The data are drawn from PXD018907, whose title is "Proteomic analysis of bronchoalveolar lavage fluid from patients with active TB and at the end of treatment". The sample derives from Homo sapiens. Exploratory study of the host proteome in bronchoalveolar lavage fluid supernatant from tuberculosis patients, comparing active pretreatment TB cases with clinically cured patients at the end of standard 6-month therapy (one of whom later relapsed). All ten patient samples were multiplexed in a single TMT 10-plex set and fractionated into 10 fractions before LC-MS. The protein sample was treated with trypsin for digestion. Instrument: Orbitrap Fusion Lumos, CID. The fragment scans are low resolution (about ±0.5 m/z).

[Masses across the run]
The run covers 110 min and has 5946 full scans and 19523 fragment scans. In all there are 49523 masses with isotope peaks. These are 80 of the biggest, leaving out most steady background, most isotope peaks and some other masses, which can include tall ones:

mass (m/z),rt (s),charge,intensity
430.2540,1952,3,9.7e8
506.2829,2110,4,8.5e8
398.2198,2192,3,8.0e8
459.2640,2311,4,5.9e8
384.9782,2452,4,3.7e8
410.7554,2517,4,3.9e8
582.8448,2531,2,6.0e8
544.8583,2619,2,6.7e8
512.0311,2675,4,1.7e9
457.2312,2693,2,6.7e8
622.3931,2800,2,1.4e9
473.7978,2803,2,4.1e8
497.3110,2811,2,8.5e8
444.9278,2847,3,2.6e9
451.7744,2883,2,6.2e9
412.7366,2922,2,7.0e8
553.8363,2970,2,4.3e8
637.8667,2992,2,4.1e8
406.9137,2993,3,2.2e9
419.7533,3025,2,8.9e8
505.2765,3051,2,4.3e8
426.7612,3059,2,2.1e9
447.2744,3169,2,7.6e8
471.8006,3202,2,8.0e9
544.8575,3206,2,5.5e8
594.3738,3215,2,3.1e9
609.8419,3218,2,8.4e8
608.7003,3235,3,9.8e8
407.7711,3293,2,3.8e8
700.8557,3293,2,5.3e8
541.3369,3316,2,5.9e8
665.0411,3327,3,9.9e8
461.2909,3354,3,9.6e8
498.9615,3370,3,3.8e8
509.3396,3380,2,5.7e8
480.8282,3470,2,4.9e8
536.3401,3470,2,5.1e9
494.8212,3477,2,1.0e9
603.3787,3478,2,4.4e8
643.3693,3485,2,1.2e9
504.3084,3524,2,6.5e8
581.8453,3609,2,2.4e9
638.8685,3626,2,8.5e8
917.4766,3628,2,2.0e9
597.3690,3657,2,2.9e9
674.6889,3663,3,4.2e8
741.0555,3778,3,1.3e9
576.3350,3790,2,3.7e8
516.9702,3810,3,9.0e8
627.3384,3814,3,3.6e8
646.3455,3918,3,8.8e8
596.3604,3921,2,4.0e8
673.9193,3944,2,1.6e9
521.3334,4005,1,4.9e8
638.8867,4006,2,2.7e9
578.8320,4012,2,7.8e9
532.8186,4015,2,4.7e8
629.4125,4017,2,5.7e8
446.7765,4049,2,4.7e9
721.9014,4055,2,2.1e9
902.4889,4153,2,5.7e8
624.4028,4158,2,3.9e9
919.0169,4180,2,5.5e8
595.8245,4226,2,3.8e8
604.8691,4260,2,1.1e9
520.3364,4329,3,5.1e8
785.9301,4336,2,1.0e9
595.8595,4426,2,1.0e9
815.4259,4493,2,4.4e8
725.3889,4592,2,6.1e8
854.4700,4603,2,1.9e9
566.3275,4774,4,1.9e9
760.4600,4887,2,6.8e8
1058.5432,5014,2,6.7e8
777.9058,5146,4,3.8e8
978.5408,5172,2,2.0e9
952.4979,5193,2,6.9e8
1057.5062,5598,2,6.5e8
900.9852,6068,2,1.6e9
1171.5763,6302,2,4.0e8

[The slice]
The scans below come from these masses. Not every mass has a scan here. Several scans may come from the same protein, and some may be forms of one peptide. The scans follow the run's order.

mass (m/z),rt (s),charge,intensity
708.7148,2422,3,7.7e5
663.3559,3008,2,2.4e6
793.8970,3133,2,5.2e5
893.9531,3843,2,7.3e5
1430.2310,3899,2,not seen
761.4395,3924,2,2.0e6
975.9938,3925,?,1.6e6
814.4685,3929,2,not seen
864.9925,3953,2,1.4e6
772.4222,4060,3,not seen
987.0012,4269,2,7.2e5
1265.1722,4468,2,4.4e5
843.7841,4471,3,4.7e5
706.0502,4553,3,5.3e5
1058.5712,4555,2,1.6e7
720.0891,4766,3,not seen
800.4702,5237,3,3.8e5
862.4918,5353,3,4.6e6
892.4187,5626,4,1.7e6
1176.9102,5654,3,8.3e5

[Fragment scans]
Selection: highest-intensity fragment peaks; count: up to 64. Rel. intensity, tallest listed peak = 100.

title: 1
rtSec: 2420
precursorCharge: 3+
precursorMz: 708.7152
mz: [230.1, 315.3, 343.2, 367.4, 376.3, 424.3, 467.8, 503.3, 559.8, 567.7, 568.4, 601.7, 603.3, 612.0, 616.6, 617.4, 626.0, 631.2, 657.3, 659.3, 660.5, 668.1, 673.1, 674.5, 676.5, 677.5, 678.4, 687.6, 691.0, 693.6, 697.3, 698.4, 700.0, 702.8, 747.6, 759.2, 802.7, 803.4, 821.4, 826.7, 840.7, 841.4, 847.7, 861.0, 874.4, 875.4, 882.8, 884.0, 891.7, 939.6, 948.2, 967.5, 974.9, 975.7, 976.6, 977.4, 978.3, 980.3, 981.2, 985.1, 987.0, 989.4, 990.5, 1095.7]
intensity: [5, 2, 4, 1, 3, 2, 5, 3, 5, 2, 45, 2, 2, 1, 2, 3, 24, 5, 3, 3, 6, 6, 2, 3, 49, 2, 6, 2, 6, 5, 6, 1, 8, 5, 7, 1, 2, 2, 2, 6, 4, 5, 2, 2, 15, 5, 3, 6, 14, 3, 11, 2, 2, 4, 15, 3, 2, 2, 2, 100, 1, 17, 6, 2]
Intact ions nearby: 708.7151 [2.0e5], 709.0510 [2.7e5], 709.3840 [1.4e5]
Ranking:
- (tmt)-LC(cam)QAGDDSNSNK(tmt)K(tmt) | 99%
Source protein: Polymeric immunoglobulin receptor (PIGR, P01833)
Fragment annotation: 568.4 [y6^2], 626.0 [y7^2], 989.4 [b7], 874.4 [b6], 891.7 [y12^2], 747.6 [y10^2], 990.5 [b7 M+1], 875.4 [b6 M+1], 343.2 [b1], 503.3 [b2], 376.3 [y1], 603.3 [a3]

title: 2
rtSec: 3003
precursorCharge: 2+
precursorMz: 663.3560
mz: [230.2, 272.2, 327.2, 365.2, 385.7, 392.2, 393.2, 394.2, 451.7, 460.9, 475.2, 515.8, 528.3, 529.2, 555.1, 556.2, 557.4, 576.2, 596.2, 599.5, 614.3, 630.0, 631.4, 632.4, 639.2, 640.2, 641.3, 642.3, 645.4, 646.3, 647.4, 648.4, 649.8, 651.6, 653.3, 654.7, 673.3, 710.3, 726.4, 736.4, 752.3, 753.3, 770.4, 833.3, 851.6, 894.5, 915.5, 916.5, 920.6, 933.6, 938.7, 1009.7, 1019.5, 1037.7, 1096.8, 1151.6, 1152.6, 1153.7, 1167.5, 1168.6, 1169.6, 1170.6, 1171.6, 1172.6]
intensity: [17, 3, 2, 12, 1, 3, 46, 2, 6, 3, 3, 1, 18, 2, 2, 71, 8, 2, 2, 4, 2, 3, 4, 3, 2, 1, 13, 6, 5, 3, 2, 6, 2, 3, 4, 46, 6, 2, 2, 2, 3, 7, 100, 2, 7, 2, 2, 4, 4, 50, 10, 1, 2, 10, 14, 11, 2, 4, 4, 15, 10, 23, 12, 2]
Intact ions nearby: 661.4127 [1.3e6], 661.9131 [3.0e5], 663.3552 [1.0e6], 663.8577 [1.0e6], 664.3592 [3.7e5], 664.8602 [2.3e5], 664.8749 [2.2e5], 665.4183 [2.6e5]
Ranking:
- (tmt)-YYPPTSVNR | 99%
Source protein: Polymeric immunoglobulin receptor (PIGR, P01833)
Fragment annotation: 770.4 [y7], 556.2 [b2], 933.6 [y8], 654.7 [prec-H2O^2], 393.2 [b1], 528.3 [a2], 365.2 [a1], 1151.6 [b8], 1037.7 [b7], 938.7 [b6], 557.4 [b2 M+1], 851.6 [b5], 753.3 [y7-NH3], 673.3 [y6], 920.6 [b6-H2O], 916.5 [y8-NH3], 653.3 [b3], 272.2 [y2-NH3], 752.3 [y7-H2O], 475.2 [y4], 1152.6 [b8 M+1], 576.2 [y5], 915.5 [y8-H2O], 394.2 [b1 M+1], 1019.5 [b7-H2O]

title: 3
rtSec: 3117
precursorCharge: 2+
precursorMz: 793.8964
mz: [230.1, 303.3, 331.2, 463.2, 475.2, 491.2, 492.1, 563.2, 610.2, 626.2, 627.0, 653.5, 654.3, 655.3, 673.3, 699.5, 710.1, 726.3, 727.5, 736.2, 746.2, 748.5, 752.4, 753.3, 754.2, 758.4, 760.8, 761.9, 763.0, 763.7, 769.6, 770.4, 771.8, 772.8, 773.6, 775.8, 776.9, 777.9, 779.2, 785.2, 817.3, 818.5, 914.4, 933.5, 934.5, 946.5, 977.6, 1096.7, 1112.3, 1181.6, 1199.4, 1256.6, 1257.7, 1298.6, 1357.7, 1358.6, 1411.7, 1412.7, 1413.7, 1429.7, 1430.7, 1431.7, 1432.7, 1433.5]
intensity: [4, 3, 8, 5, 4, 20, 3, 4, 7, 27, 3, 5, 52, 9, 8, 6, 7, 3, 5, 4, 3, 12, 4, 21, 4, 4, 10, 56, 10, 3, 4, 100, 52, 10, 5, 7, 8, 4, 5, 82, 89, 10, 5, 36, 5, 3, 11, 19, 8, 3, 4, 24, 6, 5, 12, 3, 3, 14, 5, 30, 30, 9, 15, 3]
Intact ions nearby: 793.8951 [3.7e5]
Against scan 2, this peptide measures about 261.08 Da heavier. Recurring here: scan 2's y4, y6, y7 and y8. Moved by the same mass: scan 2's b1 to 654.3 (b3 here), b2 to 817.3 (b4 here), b3 to 914.4 (b5 here), b6 to 1199.4 (b8 here), b7 to 1298.6 (b9 here).
Ranking:
- (tmt)-TC(cam)YYPPTSVNR | 99%
Source protein: Polymeric immunoglobulin receptor (PIGR, P01833)
Fragment annotation: 770.4 [y7], 817.3 [b4], 785.2 [prec-H2O^2], 654.3 [b3], 933.5 [y8], 626.2 [a3], 1256.6 [y10], 491.2 [b2], 1096.7 [y9], 1412.7 [b10], 818.5 [b4 M+1], 655.3 [b3 M+1], 331.2 [b1], 673.3 [y6], 1257.7 [y10 M+1], 463.2 [a2], 1298.6 [b9], 1413.7 [b10 M+1], 934.5 [y8 M+1], 914.4 [b5], 475.2 [y4], 1199.4 [b8], 752.4 [y7-H2O], 1181.6 [b8-H2O], 492.1 [b2 M+1], 303.3 [a1]

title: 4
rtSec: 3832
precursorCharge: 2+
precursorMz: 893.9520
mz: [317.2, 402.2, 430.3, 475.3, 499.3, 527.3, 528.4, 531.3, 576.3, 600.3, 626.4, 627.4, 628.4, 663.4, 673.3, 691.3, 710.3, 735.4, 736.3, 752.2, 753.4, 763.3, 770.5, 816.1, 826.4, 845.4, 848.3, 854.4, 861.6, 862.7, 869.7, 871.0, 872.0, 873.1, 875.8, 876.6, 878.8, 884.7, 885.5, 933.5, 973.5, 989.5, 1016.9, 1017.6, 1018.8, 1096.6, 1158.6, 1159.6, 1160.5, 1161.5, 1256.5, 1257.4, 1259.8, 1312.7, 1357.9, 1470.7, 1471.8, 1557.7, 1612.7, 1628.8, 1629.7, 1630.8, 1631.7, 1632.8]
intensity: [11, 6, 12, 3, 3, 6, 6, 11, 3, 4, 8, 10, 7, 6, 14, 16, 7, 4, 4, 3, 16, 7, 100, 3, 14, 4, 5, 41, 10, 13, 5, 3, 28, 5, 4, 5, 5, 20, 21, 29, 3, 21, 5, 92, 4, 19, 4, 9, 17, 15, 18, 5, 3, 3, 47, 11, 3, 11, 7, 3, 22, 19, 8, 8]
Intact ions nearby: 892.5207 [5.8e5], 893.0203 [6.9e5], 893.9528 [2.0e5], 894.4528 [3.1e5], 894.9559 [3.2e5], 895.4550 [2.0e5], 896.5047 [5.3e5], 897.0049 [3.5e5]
Against scan 3, this peptide measures about 200.11 Da heavier. The peaks in common include scan 3's y4, y7, y8, y9 and y10. Moved by the same mass: that scan's b1 to 531.3 (b3 here), b2 to 691.3 (b4 here), b3 to 854.4 (b5 here), b4 to 1017.6 (b6 here), b10 to 1612.7 (b12 here).
Ranking:
- (tmt)-SITC(cam)YYPPTSVNR | 99%
Source protein: Polymeric immunoglobulin receptor (PIGR, P01833)
Fragment annotation: 770.5 [y7], 1017.6 [b6], 1357.9 [y11], 854.4 [b5], 933.5 [y8], 989.5 [a6], 884.7 [prec-H2O^2], 1096.6 [y9], 1256.5 [y10], 753.4 [y7-NH3], 691.3 [b4], 673.3 [y6 or b4-H2O], 826.4 [a5], 430.3 [b2], 317.2 [b1], 1470.7 [y12], 531.3 [b3], 1612.7 [b12], 663.4 [a4], 402.2 [a2], 1257.4 [y10 M+1], 1312.7 [b9], 475.3 [y4], 1471.8 [y12 M+1], 576.3 [y5]

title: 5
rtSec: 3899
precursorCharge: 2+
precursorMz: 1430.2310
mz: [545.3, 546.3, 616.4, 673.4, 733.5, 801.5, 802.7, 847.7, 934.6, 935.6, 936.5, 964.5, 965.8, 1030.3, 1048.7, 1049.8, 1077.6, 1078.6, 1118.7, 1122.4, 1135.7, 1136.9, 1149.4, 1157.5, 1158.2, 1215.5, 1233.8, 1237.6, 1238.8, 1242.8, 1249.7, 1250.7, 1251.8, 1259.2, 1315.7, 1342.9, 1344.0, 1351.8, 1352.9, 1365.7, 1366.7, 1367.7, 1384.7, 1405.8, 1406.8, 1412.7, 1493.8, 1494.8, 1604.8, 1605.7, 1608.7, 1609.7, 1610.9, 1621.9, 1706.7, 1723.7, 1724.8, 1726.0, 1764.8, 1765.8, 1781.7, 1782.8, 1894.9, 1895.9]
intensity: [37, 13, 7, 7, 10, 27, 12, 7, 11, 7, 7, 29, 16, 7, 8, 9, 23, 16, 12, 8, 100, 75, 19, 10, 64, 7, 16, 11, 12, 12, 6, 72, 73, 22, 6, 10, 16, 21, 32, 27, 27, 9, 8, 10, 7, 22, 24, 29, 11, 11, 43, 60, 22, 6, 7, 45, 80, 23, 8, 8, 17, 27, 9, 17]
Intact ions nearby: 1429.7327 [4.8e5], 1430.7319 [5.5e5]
Ranking:
- (tmt)-LSDAGQYLC(cam)QAGDDSNSNK(tmt)K(tmt) isolated at M+1 | 45%
- (tmt)-LSDAGQYLC(cam)Q(deam)AGDDSNSNK(tmt)K(tmt) | 40%
- (tmt)-LSDAGQYLC(cam)QAGDDSN(deam)SNK(tmt)K(tmt) | 10%
Either deamidation, or the instrument picked a heavier isotope.
Source protein: Polymeric immunoglobulin receptor (PIGR, P01833)
Fragment annotation (top candidate): 1135.7 [y6], 1136.9 [y6 M+1], 1250.7 [y7], 1723.7 [b14], 1608.7 [b13], 545.3 [b3], 964.5 [b7], 1365.7 [b10 or y8], 801.5 [b6], 1782.8 [a15], 1493.8 [y10], 1077.6 [b8], 1781.7 [y12], 1078.6 [b8 M+1], 546.3 [b3 M+1], 1118.7 [y6-NH3], 802.7 [b6 M+1], 934.6 [y4], 1237.6 [b9], 1604.8 [y11-NH3], 1605.7 [y11-NH3 M+1], 1405.8 [y9-NH3], 733.5 [y2], 1894.9 [y13], 1764.8 [y12-NH3], 1765.8 [y12-NH3 M+1], 1048.7 [y5], 1706.7 [b14-NH3], 847.7 [y3], 616.4 [b4], 1215.5 [y18^2], 673.4 [b5], 1406.8 [y9-NH3 M+1], 935.6 [y4 M+1], 1249.7 [y19-H2O^2], 1621.9 [y11]

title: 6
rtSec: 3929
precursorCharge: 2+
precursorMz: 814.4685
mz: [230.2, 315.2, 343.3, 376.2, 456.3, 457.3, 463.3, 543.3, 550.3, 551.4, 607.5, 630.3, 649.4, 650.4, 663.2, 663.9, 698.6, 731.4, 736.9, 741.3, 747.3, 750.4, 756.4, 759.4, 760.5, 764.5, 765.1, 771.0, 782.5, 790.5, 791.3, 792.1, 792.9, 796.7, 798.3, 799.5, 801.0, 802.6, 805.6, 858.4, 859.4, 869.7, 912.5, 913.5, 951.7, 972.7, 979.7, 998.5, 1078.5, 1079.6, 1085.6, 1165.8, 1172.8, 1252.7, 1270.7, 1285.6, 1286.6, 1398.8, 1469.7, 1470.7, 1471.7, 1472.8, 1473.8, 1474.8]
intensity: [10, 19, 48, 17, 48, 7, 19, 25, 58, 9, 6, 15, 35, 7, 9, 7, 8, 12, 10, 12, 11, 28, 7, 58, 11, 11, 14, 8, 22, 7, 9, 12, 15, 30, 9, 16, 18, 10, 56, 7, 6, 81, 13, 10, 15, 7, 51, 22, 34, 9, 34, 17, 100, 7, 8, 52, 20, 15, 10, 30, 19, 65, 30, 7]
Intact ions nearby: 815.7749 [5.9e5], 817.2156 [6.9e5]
Ranking:
- (tmt)-LISSEGYVSSK(tmt) | 99%
Source protein: Polymeric immunoglobulin receptor (PIGR, P01833)
Fragment annotation: 1172.8 [y9], 869.7 [y6], 759.4 [b5], 550.3 [y3], 805.6 [prec-H2O^2], 1285.6 [y10], 456.3 [b2], 343.3 [b1], 649.4 [y4], 1078.5 [b8], 1085.6 [y8], 543.3 [b3], 998.5 [y7], 1286.6 [y10 M+1], 315.2 [a1], 463.3 [y2], 376.2 [y1], 1165.8 [b9], 630.3 [b4], 731.4 [a5], 760.5 [b5 M+1], 551.4 [y3 M+1], 1079.6 [b8 M+1], 650.4 [y4 M+1], 1252.7 [b10], 457.3 [b2 M+1]

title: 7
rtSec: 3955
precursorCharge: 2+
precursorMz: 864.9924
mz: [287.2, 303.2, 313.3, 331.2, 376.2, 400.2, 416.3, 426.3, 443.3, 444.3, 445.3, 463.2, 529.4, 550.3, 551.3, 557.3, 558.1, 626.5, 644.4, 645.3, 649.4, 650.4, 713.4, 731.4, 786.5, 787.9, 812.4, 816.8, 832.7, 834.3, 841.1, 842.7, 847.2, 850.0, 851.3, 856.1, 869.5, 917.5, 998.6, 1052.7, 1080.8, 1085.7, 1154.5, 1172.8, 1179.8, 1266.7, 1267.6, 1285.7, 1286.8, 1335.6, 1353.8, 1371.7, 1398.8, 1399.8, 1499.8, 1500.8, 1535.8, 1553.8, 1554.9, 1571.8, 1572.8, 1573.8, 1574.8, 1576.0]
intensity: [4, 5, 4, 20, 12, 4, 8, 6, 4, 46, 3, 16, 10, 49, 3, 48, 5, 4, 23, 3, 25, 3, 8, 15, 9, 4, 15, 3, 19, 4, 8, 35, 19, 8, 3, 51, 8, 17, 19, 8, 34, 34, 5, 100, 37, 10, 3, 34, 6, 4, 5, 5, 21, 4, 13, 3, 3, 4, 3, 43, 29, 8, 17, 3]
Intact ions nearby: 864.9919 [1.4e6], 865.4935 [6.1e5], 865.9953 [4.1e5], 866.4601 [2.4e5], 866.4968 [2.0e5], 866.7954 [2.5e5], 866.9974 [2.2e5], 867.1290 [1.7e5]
Compared with scan 6, the neutral mass is about 101.05 Da heavier. Recurring here: scan 6's y2, y3, y4, y6, y7, y8, y9 and y10. Moved by the same mass: that scan's b1 to 444.3 (b2 here), b2 to 557.3 (b3 here), b3 to 644.4 (b4 here), b4 to 731.4 (b5 here), b8 to 1179.8 (b9 here).
Ranking:
- (tmt)-TLISSEGYVSSK(tmt) | 99%
Source protein: Polymeric immunoglobulin receptor (PIGR, P01833)
Fragment annotation: 1172.8 [y9], 856.1 [prec-H2O^2], 550.3 [y3], 557.3 [b3], 444.3 [b2], 1179.8 [b9], 1085.7 [y8], 1285.7 [y10], 649.4 [y4], 644.4 [b4], 1398.8 [y11], 331.2 [b1], 998.6 [y7], 917.5 [b7], 463.2 [y2], 731.4 [b5], 812.4 [y5], 376.2 [y1], 529.4 [a3], 1266.7 [b10], 713.4 [b5-H2O], 869.5 [y6], 416.3 [a2], 426.3 [b2-H2O], 1286.8 [y10 M+1], 303.2 [a1], 1353.8 [b11], 1154.5 [y9-H2O], 1335.6 [b11-H2O], 1399.8 [y11 M+1], 626.5 [b4-H2O], 551.3 [y3 M+1], 645.3 [b4 M+1], 650.4 [y4 M+1]

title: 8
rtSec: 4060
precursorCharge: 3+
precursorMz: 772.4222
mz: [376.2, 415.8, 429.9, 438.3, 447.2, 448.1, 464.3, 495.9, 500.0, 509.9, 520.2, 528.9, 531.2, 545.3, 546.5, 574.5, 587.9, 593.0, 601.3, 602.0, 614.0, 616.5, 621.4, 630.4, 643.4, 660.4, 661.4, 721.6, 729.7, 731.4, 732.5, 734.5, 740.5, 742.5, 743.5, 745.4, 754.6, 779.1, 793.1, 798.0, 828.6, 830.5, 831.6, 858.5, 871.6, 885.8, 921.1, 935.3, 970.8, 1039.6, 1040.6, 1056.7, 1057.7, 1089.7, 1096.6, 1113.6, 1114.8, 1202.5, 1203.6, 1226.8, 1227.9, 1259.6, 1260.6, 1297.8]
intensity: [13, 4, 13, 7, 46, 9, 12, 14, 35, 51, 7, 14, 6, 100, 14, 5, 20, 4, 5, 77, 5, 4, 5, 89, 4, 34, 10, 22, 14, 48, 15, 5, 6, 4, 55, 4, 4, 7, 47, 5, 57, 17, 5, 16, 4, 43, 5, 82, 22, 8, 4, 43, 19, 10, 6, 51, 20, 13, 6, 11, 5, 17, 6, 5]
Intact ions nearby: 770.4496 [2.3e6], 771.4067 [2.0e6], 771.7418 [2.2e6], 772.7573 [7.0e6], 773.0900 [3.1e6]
Ranking:
- (tmt)-GSVTFHC(cam)ALGPEVANVAK(tmt) | 99%
Source protein: Polymeric immunoglobulin receptor (PIGR, P01833)
Fragment annotation: 545.3 [b8^2], 630.4 [b10^2], 935.3 [b16^2], 602.0 [b9^2], 828.6 [b14^2], 743.5 [b12^2], 1113.6 [y9], 509.9 [b7^2], 731.4 [y5], 793.1 [b13^2], 447.2 [y2], 1056.7 [y8], 885.8 [b15^2], 660.4 [y4], 970.8 [b17^2], 1114.8 [y9 M+1], 1057.7 [y8 M+1], 830.5 [y6], 1259.6 [b10], 858.5 [b6], 732.5 [y5 M+1], 729.7 [y12^2], 528.9 [y8^2], 376.2 [y1], 429.9 [b6^2], 1202.5 [b9], 1226.8 [y10], 661.4 [y4 M+1], 448.1 [y2 M+1], 1039.6 [y8-NH3], 1260.6 [b10 M+1], 1096.6 [y9-NH3], 1203.6 [b9 M+1], 621.4 [b10-H2O^2], 1227.9 [y10 M+1], 734.5 [b12-H2O^2], 798.0 [y13^2], 831.6 [y6 M+1], 574.5 [b4], 614.0 [y10^2], 1297.8 [y11], 593.0 [b9-H2O^2], 1040.6 [y8-NH3 M+1], 871.6 [y14^2], 415.8 [y6^2], 643.4 [y4-NH3]

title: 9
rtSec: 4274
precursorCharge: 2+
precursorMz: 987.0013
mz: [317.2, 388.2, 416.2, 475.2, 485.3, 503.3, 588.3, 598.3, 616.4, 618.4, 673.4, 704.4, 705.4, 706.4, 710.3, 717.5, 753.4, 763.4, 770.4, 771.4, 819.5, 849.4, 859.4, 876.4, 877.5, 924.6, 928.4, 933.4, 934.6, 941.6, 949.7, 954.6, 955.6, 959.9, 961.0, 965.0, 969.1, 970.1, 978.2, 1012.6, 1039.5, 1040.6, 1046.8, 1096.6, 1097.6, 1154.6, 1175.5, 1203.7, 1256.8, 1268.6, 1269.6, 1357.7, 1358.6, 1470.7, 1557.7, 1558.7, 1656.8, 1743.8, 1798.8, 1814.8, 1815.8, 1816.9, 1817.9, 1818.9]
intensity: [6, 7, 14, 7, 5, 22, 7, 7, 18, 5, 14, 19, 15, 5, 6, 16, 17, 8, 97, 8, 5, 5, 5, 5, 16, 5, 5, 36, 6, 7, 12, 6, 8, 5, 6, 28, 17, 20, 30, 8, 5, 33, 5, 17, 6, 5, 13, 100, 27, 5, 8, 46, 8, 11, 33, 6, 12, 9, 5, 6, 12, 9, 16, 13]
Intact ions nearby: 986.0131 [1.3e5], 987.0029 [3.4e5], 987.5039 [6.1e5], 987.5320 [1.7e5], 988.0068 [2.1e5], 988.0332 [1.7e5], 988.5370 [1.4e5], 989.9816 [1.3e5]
Relative to scan 4, the neutral mass is about 186.10 Da heavier. Shared peaks include that scan's b1, y4, y7, y8, y9, y10, y11 and y12. Moved by the same mass: scan 4's b2 to 616.4 (b4 here), b3 to 717.5 (b5 here), b4 to 877.5 (b6 here), b5 to 1040.6 (b7 here), b6 to 1203.7 (b8 here).
Ranking:
- (tmt)-SVSITC(cam)YYPPTSVNR | 99%
Source protein: Polymeric immunoglobulin receptor (PIGR, P01833)
Fragment annotation: 1203.7 [b8], 770.4 [y7], 1357.7 [y11], 933.4 [y8], 1557.7 [y13], 1040.6 [b7], 978.2 [prec-H2O^2], 1256.8 [y10], 503.3 [b3], 616.4 [b4], 1096.6 [y9], 753.4 [y7-NH3], 717.5 [b5], 877.5 [b6], 416.2 [b2], 673.4 [y6], 1175.5 [a8], 1656.8 [y14], 1470.7 [y12], 1358.6 [y11 M+1], 1012.6 [a7], 771.4 [y7 M+1], 475.2 [y4], 588.3 [a4], 598.3 [b4-H2O], 1558.7 [y13 M+1], 1097.6 [y9 M+1], 934.6 [y8 M+1], 317.2 [b1], 485.3 [b3-H2O], 1798.8 [b14], 849.4 [a6], 859.4 [b6-H2O]

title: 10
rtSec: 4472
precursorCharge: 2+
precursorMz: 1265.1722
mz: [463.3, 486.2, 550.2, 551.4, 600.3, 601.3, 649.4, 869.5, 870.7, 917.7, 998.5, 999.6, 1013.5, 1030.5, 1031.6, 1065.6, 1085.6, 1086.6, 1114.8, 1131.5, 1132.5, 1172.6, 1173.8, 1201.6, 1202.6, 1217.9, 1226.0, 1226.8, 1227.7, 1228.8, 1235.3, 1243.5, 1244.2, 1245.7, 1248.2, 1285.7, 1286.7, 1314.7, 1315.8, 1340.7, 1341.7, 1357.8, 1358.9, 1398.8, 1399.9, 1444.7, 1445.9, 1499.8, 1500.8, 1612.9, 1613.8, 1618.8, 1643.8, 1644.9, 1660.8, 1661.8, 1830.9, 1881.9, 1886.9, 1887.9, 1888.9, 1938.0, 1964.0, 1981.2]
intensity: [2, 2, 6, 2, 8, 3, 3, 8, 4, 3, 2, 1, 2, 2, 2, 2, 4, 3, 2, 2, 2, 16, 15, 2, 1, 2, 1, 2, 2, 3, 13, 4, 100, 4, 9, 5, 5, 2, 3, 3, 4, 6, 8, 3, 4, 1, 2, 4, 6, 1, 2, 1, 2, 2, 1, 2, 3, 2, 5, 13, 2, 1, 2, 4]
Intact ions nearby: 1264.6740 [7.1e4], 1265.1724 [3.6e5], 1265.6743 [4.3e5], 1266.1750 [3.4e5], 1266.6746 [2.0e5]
Compared with scan 7, the neutral mass is about 800.36 Da heavier. Recurring here: scan 7's y3, y4, y6, y7, y8, y9, y10 and y11. Moved by the same mass: scan 7's b1 to 1131.5 (b9 here), b3 to 1357.8 (b11 here).
Ranking:
- (tmt)-QGAR(cit)GGC(cam)ITLISSEGYVSSK(tmt) | 85%
Source protein: Polymeric immunoglobulin receptor (PIGR, P01833)
Fragment annotation: 1172.6 [y9], 869.5 [y6], 550.2 [y3], 1357.8 [b11], 1285.7 [y10], 1886.9 [y16], 870.7 [y6 M+1], 1499.8 [y12], 1085.6 [y8], 1398.8 [y11], 1340.7 [b11-NH3], 649.4 [y4], 1227.7 [b10-NH3], 1030.5 [b8], 1131.5 [b9], 998.5 [y7], 463.3 [y2], 551.4 [y3 M+1], 1013.5 [b8-NH3], 999.6 [y7 M+1], 1660.8 [b14]

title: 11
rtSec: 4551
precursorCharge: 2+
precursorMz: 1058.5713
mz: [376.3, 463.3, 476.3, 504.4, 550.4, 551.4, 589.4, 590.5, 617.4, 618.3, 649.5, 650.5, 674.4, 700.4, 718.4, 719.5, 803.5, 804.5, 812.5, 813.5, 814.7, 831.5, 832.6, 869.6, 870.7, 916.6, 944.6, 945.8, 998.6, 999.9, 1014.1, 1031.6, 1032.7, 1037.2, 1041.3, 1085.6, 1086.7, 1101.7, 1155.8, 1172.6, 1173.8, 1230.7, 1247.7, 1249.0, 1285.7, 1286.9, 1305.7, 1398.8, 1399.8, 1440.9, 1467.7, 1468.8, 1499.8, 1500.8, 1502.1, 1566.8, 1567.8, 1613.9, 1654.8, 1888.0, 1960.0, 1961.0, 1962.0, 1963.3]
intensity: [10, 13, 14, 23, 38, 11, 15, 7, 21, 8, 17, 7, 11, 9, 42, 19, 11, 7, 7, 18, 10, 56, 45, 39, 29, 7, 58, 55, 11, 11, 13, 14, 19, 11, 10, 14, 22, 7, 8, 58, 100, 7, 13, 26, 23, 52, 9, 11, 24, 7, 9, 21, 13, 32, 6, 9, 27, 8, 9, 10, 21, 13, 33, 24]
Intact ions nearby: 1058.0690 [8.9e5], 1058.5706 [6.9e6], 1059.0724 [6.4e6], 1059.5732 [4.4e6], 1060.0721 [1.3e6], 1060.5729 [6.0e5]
Relative to scan 7, this peptide measures about 387.16 Da heavier. Shared peaks include scan 7's y4, y5, y6, y7, y8, y9, y10 and y11. Shifted by that mass: that scan's b1 to 718.4 (b5 here), b2 to 831.5 (b6 here), b3 to 944.6 (b7 here), b4 to 1031.6 (b8 here), b9 to 1566.8 (b13 here).
Ranking:
- (tmt)-GGC(cam)ITLISSEGYVSSK(tmt) | 99%
Source protein: Polymeric immunoglobulin receptor (PIGR, P01833)
Fragment annotation: 1172.6 [y9], 944.6 [b7], 831.5 [b6], 718.4 [b5], 869.6 [y6], 550.4 [y3], 1285.7 [y10], 504.4 [b3], 617.4 [b4], 719.5 [b5 M+1], 813.5 [b6-H2O], 649.5 [y4], 589.4 [a4], 1085.6 [y8], 476.3 [a3], 1031.6 [b8], 1247.7 [b10], 1499.8 [y12], 463.3 [y2], 1398.8 [y11], 551.4 [y3 M+1], 998.6 [y7], 803.5 [a6], 814.7 [b6-H2O M+1], 376.3 [y1], 1467.7 [b12], 700.4 [b5-H2O], 1566.8 [b13], 618.3 [b4 M+1], 1155.8 [y9-NH3], 650.5 [y4 M+1], 812.5 [y5], 1230.7 [b10-NH3], 1101.7 [b9-NH3], 916.6 [a7]

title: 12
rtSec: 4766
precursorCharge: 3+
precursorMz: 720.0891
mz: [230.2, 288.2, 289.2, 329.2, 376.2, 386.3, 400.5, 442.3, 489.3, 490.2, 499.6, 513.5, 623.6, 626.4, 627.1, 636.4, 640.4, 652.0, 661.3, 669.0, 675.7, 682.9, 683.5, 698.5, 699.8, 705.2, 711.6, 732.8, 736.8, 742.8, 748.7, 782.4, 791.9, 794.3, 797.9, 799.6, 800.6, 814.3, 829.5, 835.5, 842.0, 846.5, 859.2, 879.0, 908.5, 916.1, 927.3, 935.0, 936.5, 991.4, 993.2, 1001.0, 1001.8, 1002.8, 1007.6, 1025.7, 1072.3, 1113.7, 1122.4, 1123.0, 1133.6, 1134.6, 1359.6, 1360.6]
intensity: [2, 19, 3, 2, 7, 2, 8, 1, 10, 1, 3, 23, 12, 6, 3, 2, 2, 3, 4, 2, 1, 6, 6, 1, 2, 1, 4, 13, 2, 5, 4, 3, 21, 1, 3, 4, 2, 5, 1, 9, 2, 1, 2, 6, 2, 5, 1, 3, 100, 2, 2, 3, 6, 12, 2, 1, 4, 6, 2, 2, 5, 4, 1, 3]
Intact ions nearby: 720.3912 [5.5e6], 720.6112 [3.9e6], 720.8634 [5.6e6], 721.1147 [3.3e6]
Ranking:
- (tmt)-VLK(tmt)PEPELVYEDLR | 99%
Source protein: Polymeric immunoglobulin receptor (PIGR, P01833)
Fragment annotation: 513.5 [b5^2], 288.2 [y2], 732.8 [b9^2], 623.6 [y10-NH3^2], 400.5 [b3^2], 626.4 [b7^2], 682.9 [b8^2], 814.3 [b10^2], 1133.6 [y9], 1134.6 [y9 M+1], 799.6 [b3], 1007.6 [b5-H2O], 800.6 [b3 M+1], 1359.6 [y11]

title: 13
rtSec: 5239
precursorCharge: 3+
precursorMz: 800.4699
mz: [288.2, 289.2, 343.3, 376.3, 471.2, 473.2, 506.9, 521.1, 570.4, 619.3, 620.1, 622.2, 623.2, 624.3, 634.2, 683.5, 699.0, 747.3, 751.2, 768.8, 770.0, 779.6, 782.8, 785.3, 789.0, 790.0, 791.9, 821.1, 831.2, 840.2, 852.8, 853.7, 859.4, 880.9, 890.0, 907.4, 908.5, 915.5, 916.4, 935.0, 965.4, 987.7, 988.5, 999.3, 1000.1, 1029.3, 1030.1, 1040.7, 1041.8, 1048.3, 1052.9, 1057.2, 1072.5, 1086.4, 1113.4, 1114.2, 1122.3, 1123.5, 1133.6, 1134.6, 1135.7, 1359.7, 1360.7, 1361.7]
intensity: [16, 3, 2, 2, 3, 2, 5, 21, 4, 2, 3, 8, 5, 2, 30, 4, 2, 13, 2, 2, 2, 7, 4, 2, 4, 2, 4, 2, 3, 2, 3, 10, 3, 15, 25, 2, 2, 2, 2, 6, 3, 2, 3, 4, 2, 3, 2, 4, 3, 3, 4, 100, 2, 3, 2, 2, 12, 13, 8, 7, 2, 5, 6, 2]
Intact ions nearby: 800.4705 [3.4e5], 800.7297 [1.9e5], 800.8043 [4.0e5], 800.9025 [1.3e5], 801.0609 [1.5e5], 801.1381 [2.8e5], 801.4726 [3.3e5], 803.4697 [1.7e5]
Compared with scan 12, the neutral mass is about 241.14 Da heavier. Recurring here: that scan's y2, y9 and y11. Shifted by that mass, divided by the ion's charge: that scan's b3 to 1040.7 (b5 here), b3^2 to 521.1 (b5^2 here), b5^2 to 634.2 (b7^2 here), b7^2 to 747.3 (b9^2 here).
Ranking:
- (tmt)-LQVLK(tmt)PEPELVYEDLR | 99%
Source protein: Polymeric immunoglobulin receptor (PIGR, P01833)
Fragment annotation: 634.2 [b7^2], 521.1 [b5^2], 288.2 [y2], 747.3 [b9^2], 1133.6 [y9], 1134.6 [y9 M+1], 1359.7 [y11], 570.4 [b3], 683.5 [b4], 1040.7 [b5], 999.3 [b13^2], 1029.3 [y15^2], 471.2 [b2], 343.3 [b1]

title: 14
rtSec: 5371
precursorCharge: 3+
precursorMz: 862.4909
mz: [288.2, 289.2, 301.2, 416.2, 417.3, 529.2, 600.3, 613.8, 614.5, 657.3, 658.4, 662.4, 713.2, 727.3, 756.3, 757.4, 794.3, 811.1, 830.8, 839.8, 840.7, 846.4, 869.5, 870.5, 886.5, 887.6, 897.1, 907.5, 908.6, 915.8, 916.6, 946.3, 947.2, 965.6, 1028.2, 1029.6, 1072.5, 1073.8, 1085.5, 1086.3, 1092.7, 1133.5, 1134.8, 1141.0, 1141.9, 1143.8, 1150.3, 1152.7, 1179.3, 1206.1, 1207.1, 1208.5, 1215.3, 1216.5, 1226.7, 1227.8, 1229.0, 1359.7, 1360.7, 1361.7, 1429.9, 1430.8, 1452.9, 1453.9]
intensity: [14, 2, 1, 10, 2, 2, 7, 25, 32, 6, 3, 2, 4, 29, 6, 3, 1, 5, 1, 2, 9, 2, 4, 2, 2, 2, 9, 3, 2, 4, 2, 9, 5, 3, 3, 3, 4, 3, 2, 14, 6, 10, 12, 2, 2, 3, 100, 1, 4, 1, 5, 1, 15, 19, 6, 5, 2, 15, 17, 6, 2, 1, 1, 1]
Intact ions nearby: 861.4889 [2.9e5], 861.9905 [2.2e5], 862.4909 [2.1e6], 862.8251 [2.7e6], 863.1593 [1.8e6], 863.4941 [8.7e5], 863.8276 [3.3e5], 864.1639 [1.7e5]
Compared with scan 13, the neutral mass is about 186.06 Da heavier. Recurring here: that scan's y2, y9 and y11. Shifted by that mass: that scan's b1 to 529.2 (b3 here), b2 to 657.3 (b4 here), b3 to 756.3 (b5 here), b4 to 869.5 (b6 here), b5 to 1226.7 (b7 here).
Ranking:
- (tmt)-ADLQVLK(tmt)PEPELVYEDLR | 99%
Source protein: Polymeric immunoglobulin receptor (PIGR, P01833)
Fragment annotation: 727.3 [b9^2], 613.8 [b7^2], 1359.7 [y11], 288.2 [y2], 1134.8 [y17-NH3^2], 1133.5 [y9], 416.2 [b2], 946.3 [b13^2], 756.3 [b5], 657.3 [b4], 1226.7 [b7], 1227.8 [b7 M+1], 869.5 [b6], 757.4 [b5 M+1], 907.5 [y7], 658.4 [b4 M+1], 870.5 [b6 M+1], 529.2 [b3], 1085.5 [y16^2], 417.3 [b2 M+1], 908.6 [y7 M+1], 1452.9 [b9]

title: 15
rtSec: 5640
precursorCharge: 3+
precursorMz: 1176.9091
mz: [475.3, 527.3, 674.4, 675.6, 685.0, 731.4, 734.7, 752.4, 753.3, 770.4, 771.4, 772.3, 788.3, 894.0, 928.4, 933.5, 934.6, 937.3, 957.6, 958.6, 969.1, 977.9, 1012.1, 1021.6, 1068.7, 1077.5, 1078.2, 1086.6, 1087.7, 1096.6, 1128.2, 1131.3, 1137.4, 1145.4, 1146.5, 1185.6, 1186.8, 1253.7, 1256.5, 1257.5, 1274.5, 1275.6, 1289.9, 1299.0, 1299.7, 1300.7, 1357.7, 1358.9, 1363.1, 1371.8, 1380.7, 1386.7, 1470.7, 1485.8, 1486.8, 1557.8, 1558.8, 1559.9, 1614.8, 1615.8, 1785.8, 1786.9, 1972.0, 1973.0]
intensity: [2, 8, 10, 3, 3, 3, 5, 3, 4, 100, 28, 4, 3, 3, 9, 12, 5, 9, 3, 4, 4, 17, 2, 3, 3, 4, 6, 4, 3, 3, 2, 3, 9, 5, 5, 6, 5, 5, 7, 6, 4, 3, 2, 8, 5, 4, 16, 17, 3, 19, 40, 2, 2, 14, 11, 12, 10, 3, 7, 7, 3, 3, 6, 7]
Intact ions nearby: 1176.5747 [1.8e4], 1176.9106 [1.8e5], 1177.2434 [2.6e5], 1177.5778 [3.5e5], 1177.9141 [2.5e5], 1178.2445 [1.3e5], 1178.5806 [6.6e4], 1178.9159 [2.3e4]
Compared with scan 9, this peptide measures about 1555.72 Da heavier. Shared peaks include that scan's y4, y7, y8, y9, y10, y11, y12 and y13. Shifted by that mass: that scan's b2 to 1972.0 (b17 here).
Ranking:
- (tmt)-SPIFGPEEVNSVEGNSVSITC(cam)YYPPTSVNR | 99%
Source protein: Polymeric immunoglobulin receptor (PIGR, P01833)
Fragment annotation: 770.4 [y7], 771.4 [y7 M+1], 977.9 [b17-H2O^2 or b17-NH3^2], 1357.7 [y11], 1485.8 [b12], 933.5 [y8], 1557.8 [y13], 1486.8 [b12 M+1], 674.4 [b4], 1558.8 [y13 M+1], 937.3 [b16^2], 928.4 [b16-H2O^2 or b16-NH3^2], 1137.4 [b20^2], 527.3 [b3], 1615.8 [b13 M+1], 1614.8 [b13], 1256.5 [y10], 1973.0 [b17 M+1], 1185.6 [b9], 1257.5 [y10 M+1], 1972.0 [b17], 1186.8 [b9 M+1], 1299.7 [b10], 934.6 [y8 M+1], 1077.5 [b19-H2O^2], 1300.7 [b10 M+1], 753.3 [y7-NH3], 1086.6 [b8], 1096.6 [y9], 1786.9 [b15 M+1], 957.6 [b7], 752.4 [y7-H2O], 1087.7 [b8 M+1], 1785.8 [b15], 731.4 [b5], 1386.7 [b11], 1128.2 [b20-H2O^2], 475.3 [y4], 1470.7 [y12]

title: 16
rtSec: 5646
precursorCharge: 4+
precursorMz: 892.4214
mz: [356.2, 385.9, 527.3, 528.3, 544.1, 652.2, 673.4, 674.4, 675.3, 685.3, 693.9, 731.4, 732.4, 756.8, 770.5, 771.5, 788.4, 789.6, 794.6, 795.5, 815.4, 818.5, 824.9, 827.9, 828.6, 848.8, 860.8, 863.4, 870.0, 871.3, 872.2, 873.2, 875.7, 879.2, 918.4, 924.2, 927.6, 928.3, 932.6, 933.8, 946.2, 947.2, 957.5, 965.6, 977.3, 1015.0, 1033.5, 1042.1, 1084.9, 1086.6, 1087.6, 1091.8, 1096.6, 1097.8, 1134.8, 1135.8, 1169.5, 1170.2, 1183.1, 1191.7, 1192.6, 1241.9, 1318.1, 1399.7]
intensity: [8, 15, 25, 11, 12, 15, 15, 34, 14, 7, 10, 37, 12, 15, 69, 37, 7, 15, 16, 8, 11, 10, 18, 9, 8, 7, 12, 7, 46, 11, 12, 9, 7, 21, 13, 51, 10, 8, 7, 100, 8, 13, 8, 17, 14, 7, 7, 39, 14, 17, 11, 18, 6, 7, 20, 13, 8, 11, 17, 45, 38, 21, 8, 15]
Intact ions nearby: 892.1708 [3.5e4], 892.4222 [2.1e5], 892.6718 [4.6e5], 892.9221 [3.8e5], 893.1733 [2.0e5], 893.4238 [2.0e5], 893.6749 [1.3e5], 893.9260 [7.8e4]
Ranking:
- (tmt)-SPIFGPEEVNSVEGNSVSITC(cam)YYPPTSVNR plus a calcium ion in place of two protons (+37.947 Da), site not determined | 40%
Source protein: Polymeric immunoglobulin receptor (PIGR, P01833), if the peptide is right
Fragment annotation: 770.5 [y7], 1191.7 [y21^2], 731.4 [b5], 771.5 [y7 M+1], 674.4 [b4], 527.3 [b3], 1134.8 [y20^2], 1086.6 [b8], 673.4 [y6], 385.9 [y7^2], 675.3 [b4 M+1], 947.2 [b16-H2O^2], 732.4 [b5 M+1], 528.3 [b3 M+1], 1087.6 [b8 M+1], 957.5 [b7], 863.4 [y15-H2O^2]

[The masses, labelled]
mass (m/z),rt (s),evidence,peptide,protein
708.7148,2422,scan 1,(tmt)-LC(cam)QAGDDSNSNK(tmt)K(tmt),PIGR
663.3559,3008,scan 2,(tmt)-YYPPTSVNR,PIGR
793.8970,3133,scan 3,(tmt)-TC(cam)YYPPTSVNR,PIGR
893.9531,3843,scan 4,(tmt)-SITC(cam)YYPPTSVNR,PIGR
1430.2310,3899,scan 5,(tmt)-LSDAGQYLC(cam)QAGDDSNSNK(tmt)K(tmt) isolated at M+1 (uncertain),PIGR
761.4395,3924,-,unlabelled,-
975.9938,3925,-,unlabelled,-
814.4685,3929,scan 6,(tmt)-LISSEGYVSSK(tmt),PIGR
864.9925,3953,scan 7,(tmt)-TLISSEGYVSSK(tmt),PIGR
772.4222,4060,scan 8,(tmt)-GSVTFHC(cam)ALGPEVANVAK(tmt),PIGR
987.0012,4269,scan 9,(tmt)-SVSITC(cam)YYPPTSVNR,PIGR
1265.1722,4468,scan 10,(tmt)-QGAR(cit)GGC(cam)ITLISSEGYVSSK(tmt),PIGR
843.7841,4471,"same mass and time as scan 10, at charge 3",(tmt)-QGAR(cit)GGC(cam)ITLISSEGYVSSK(tmt),PIGR
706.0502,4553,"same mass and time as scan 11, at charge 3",(tmt)-GGC(cam)ITLISSEGYVSSK(tmt),PIGR
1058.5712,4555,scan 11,(tmt)-GGC(cam)ITLISSEGYVSSK(tmt),PIGR
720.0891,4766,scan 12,(tmt)-VLK(tmt)PEPELVYEDLR,PIGR
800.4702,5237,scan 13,(tmt)-LQVLK(tmt)PEPELVYEDLR,PIGR
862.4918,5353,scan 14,(tmt)-ADLQVLK(tmt)PEPELVYEDLR,PIGR
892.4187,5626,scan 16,"(tmt)-SPIFGPEEVNSVEGNSVSITC(cam)YYPPTSVNR and a calcium ion in place of two protons (+37.947 Da), position not fixed by the fragments (only a guess)","PIGR, if the peptide is right"
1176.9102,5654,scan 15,(tmt)-SPIFGPEEVNSVEGNSVSITC(cam)YYPPTSVNR,PIGR

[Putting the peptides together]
- Scans 1, 2, 3, 4, 5, 6, 7, 8, 9, 10, 11, 12, 13, 14 and 15: 15 peptides of Polymeric immunoglobulin receptor (PIGR, P01833). These scans cover residues 20-49, 58-77, 212-231 and 233-268 of its 764 residues. Scan 16 may belong here too.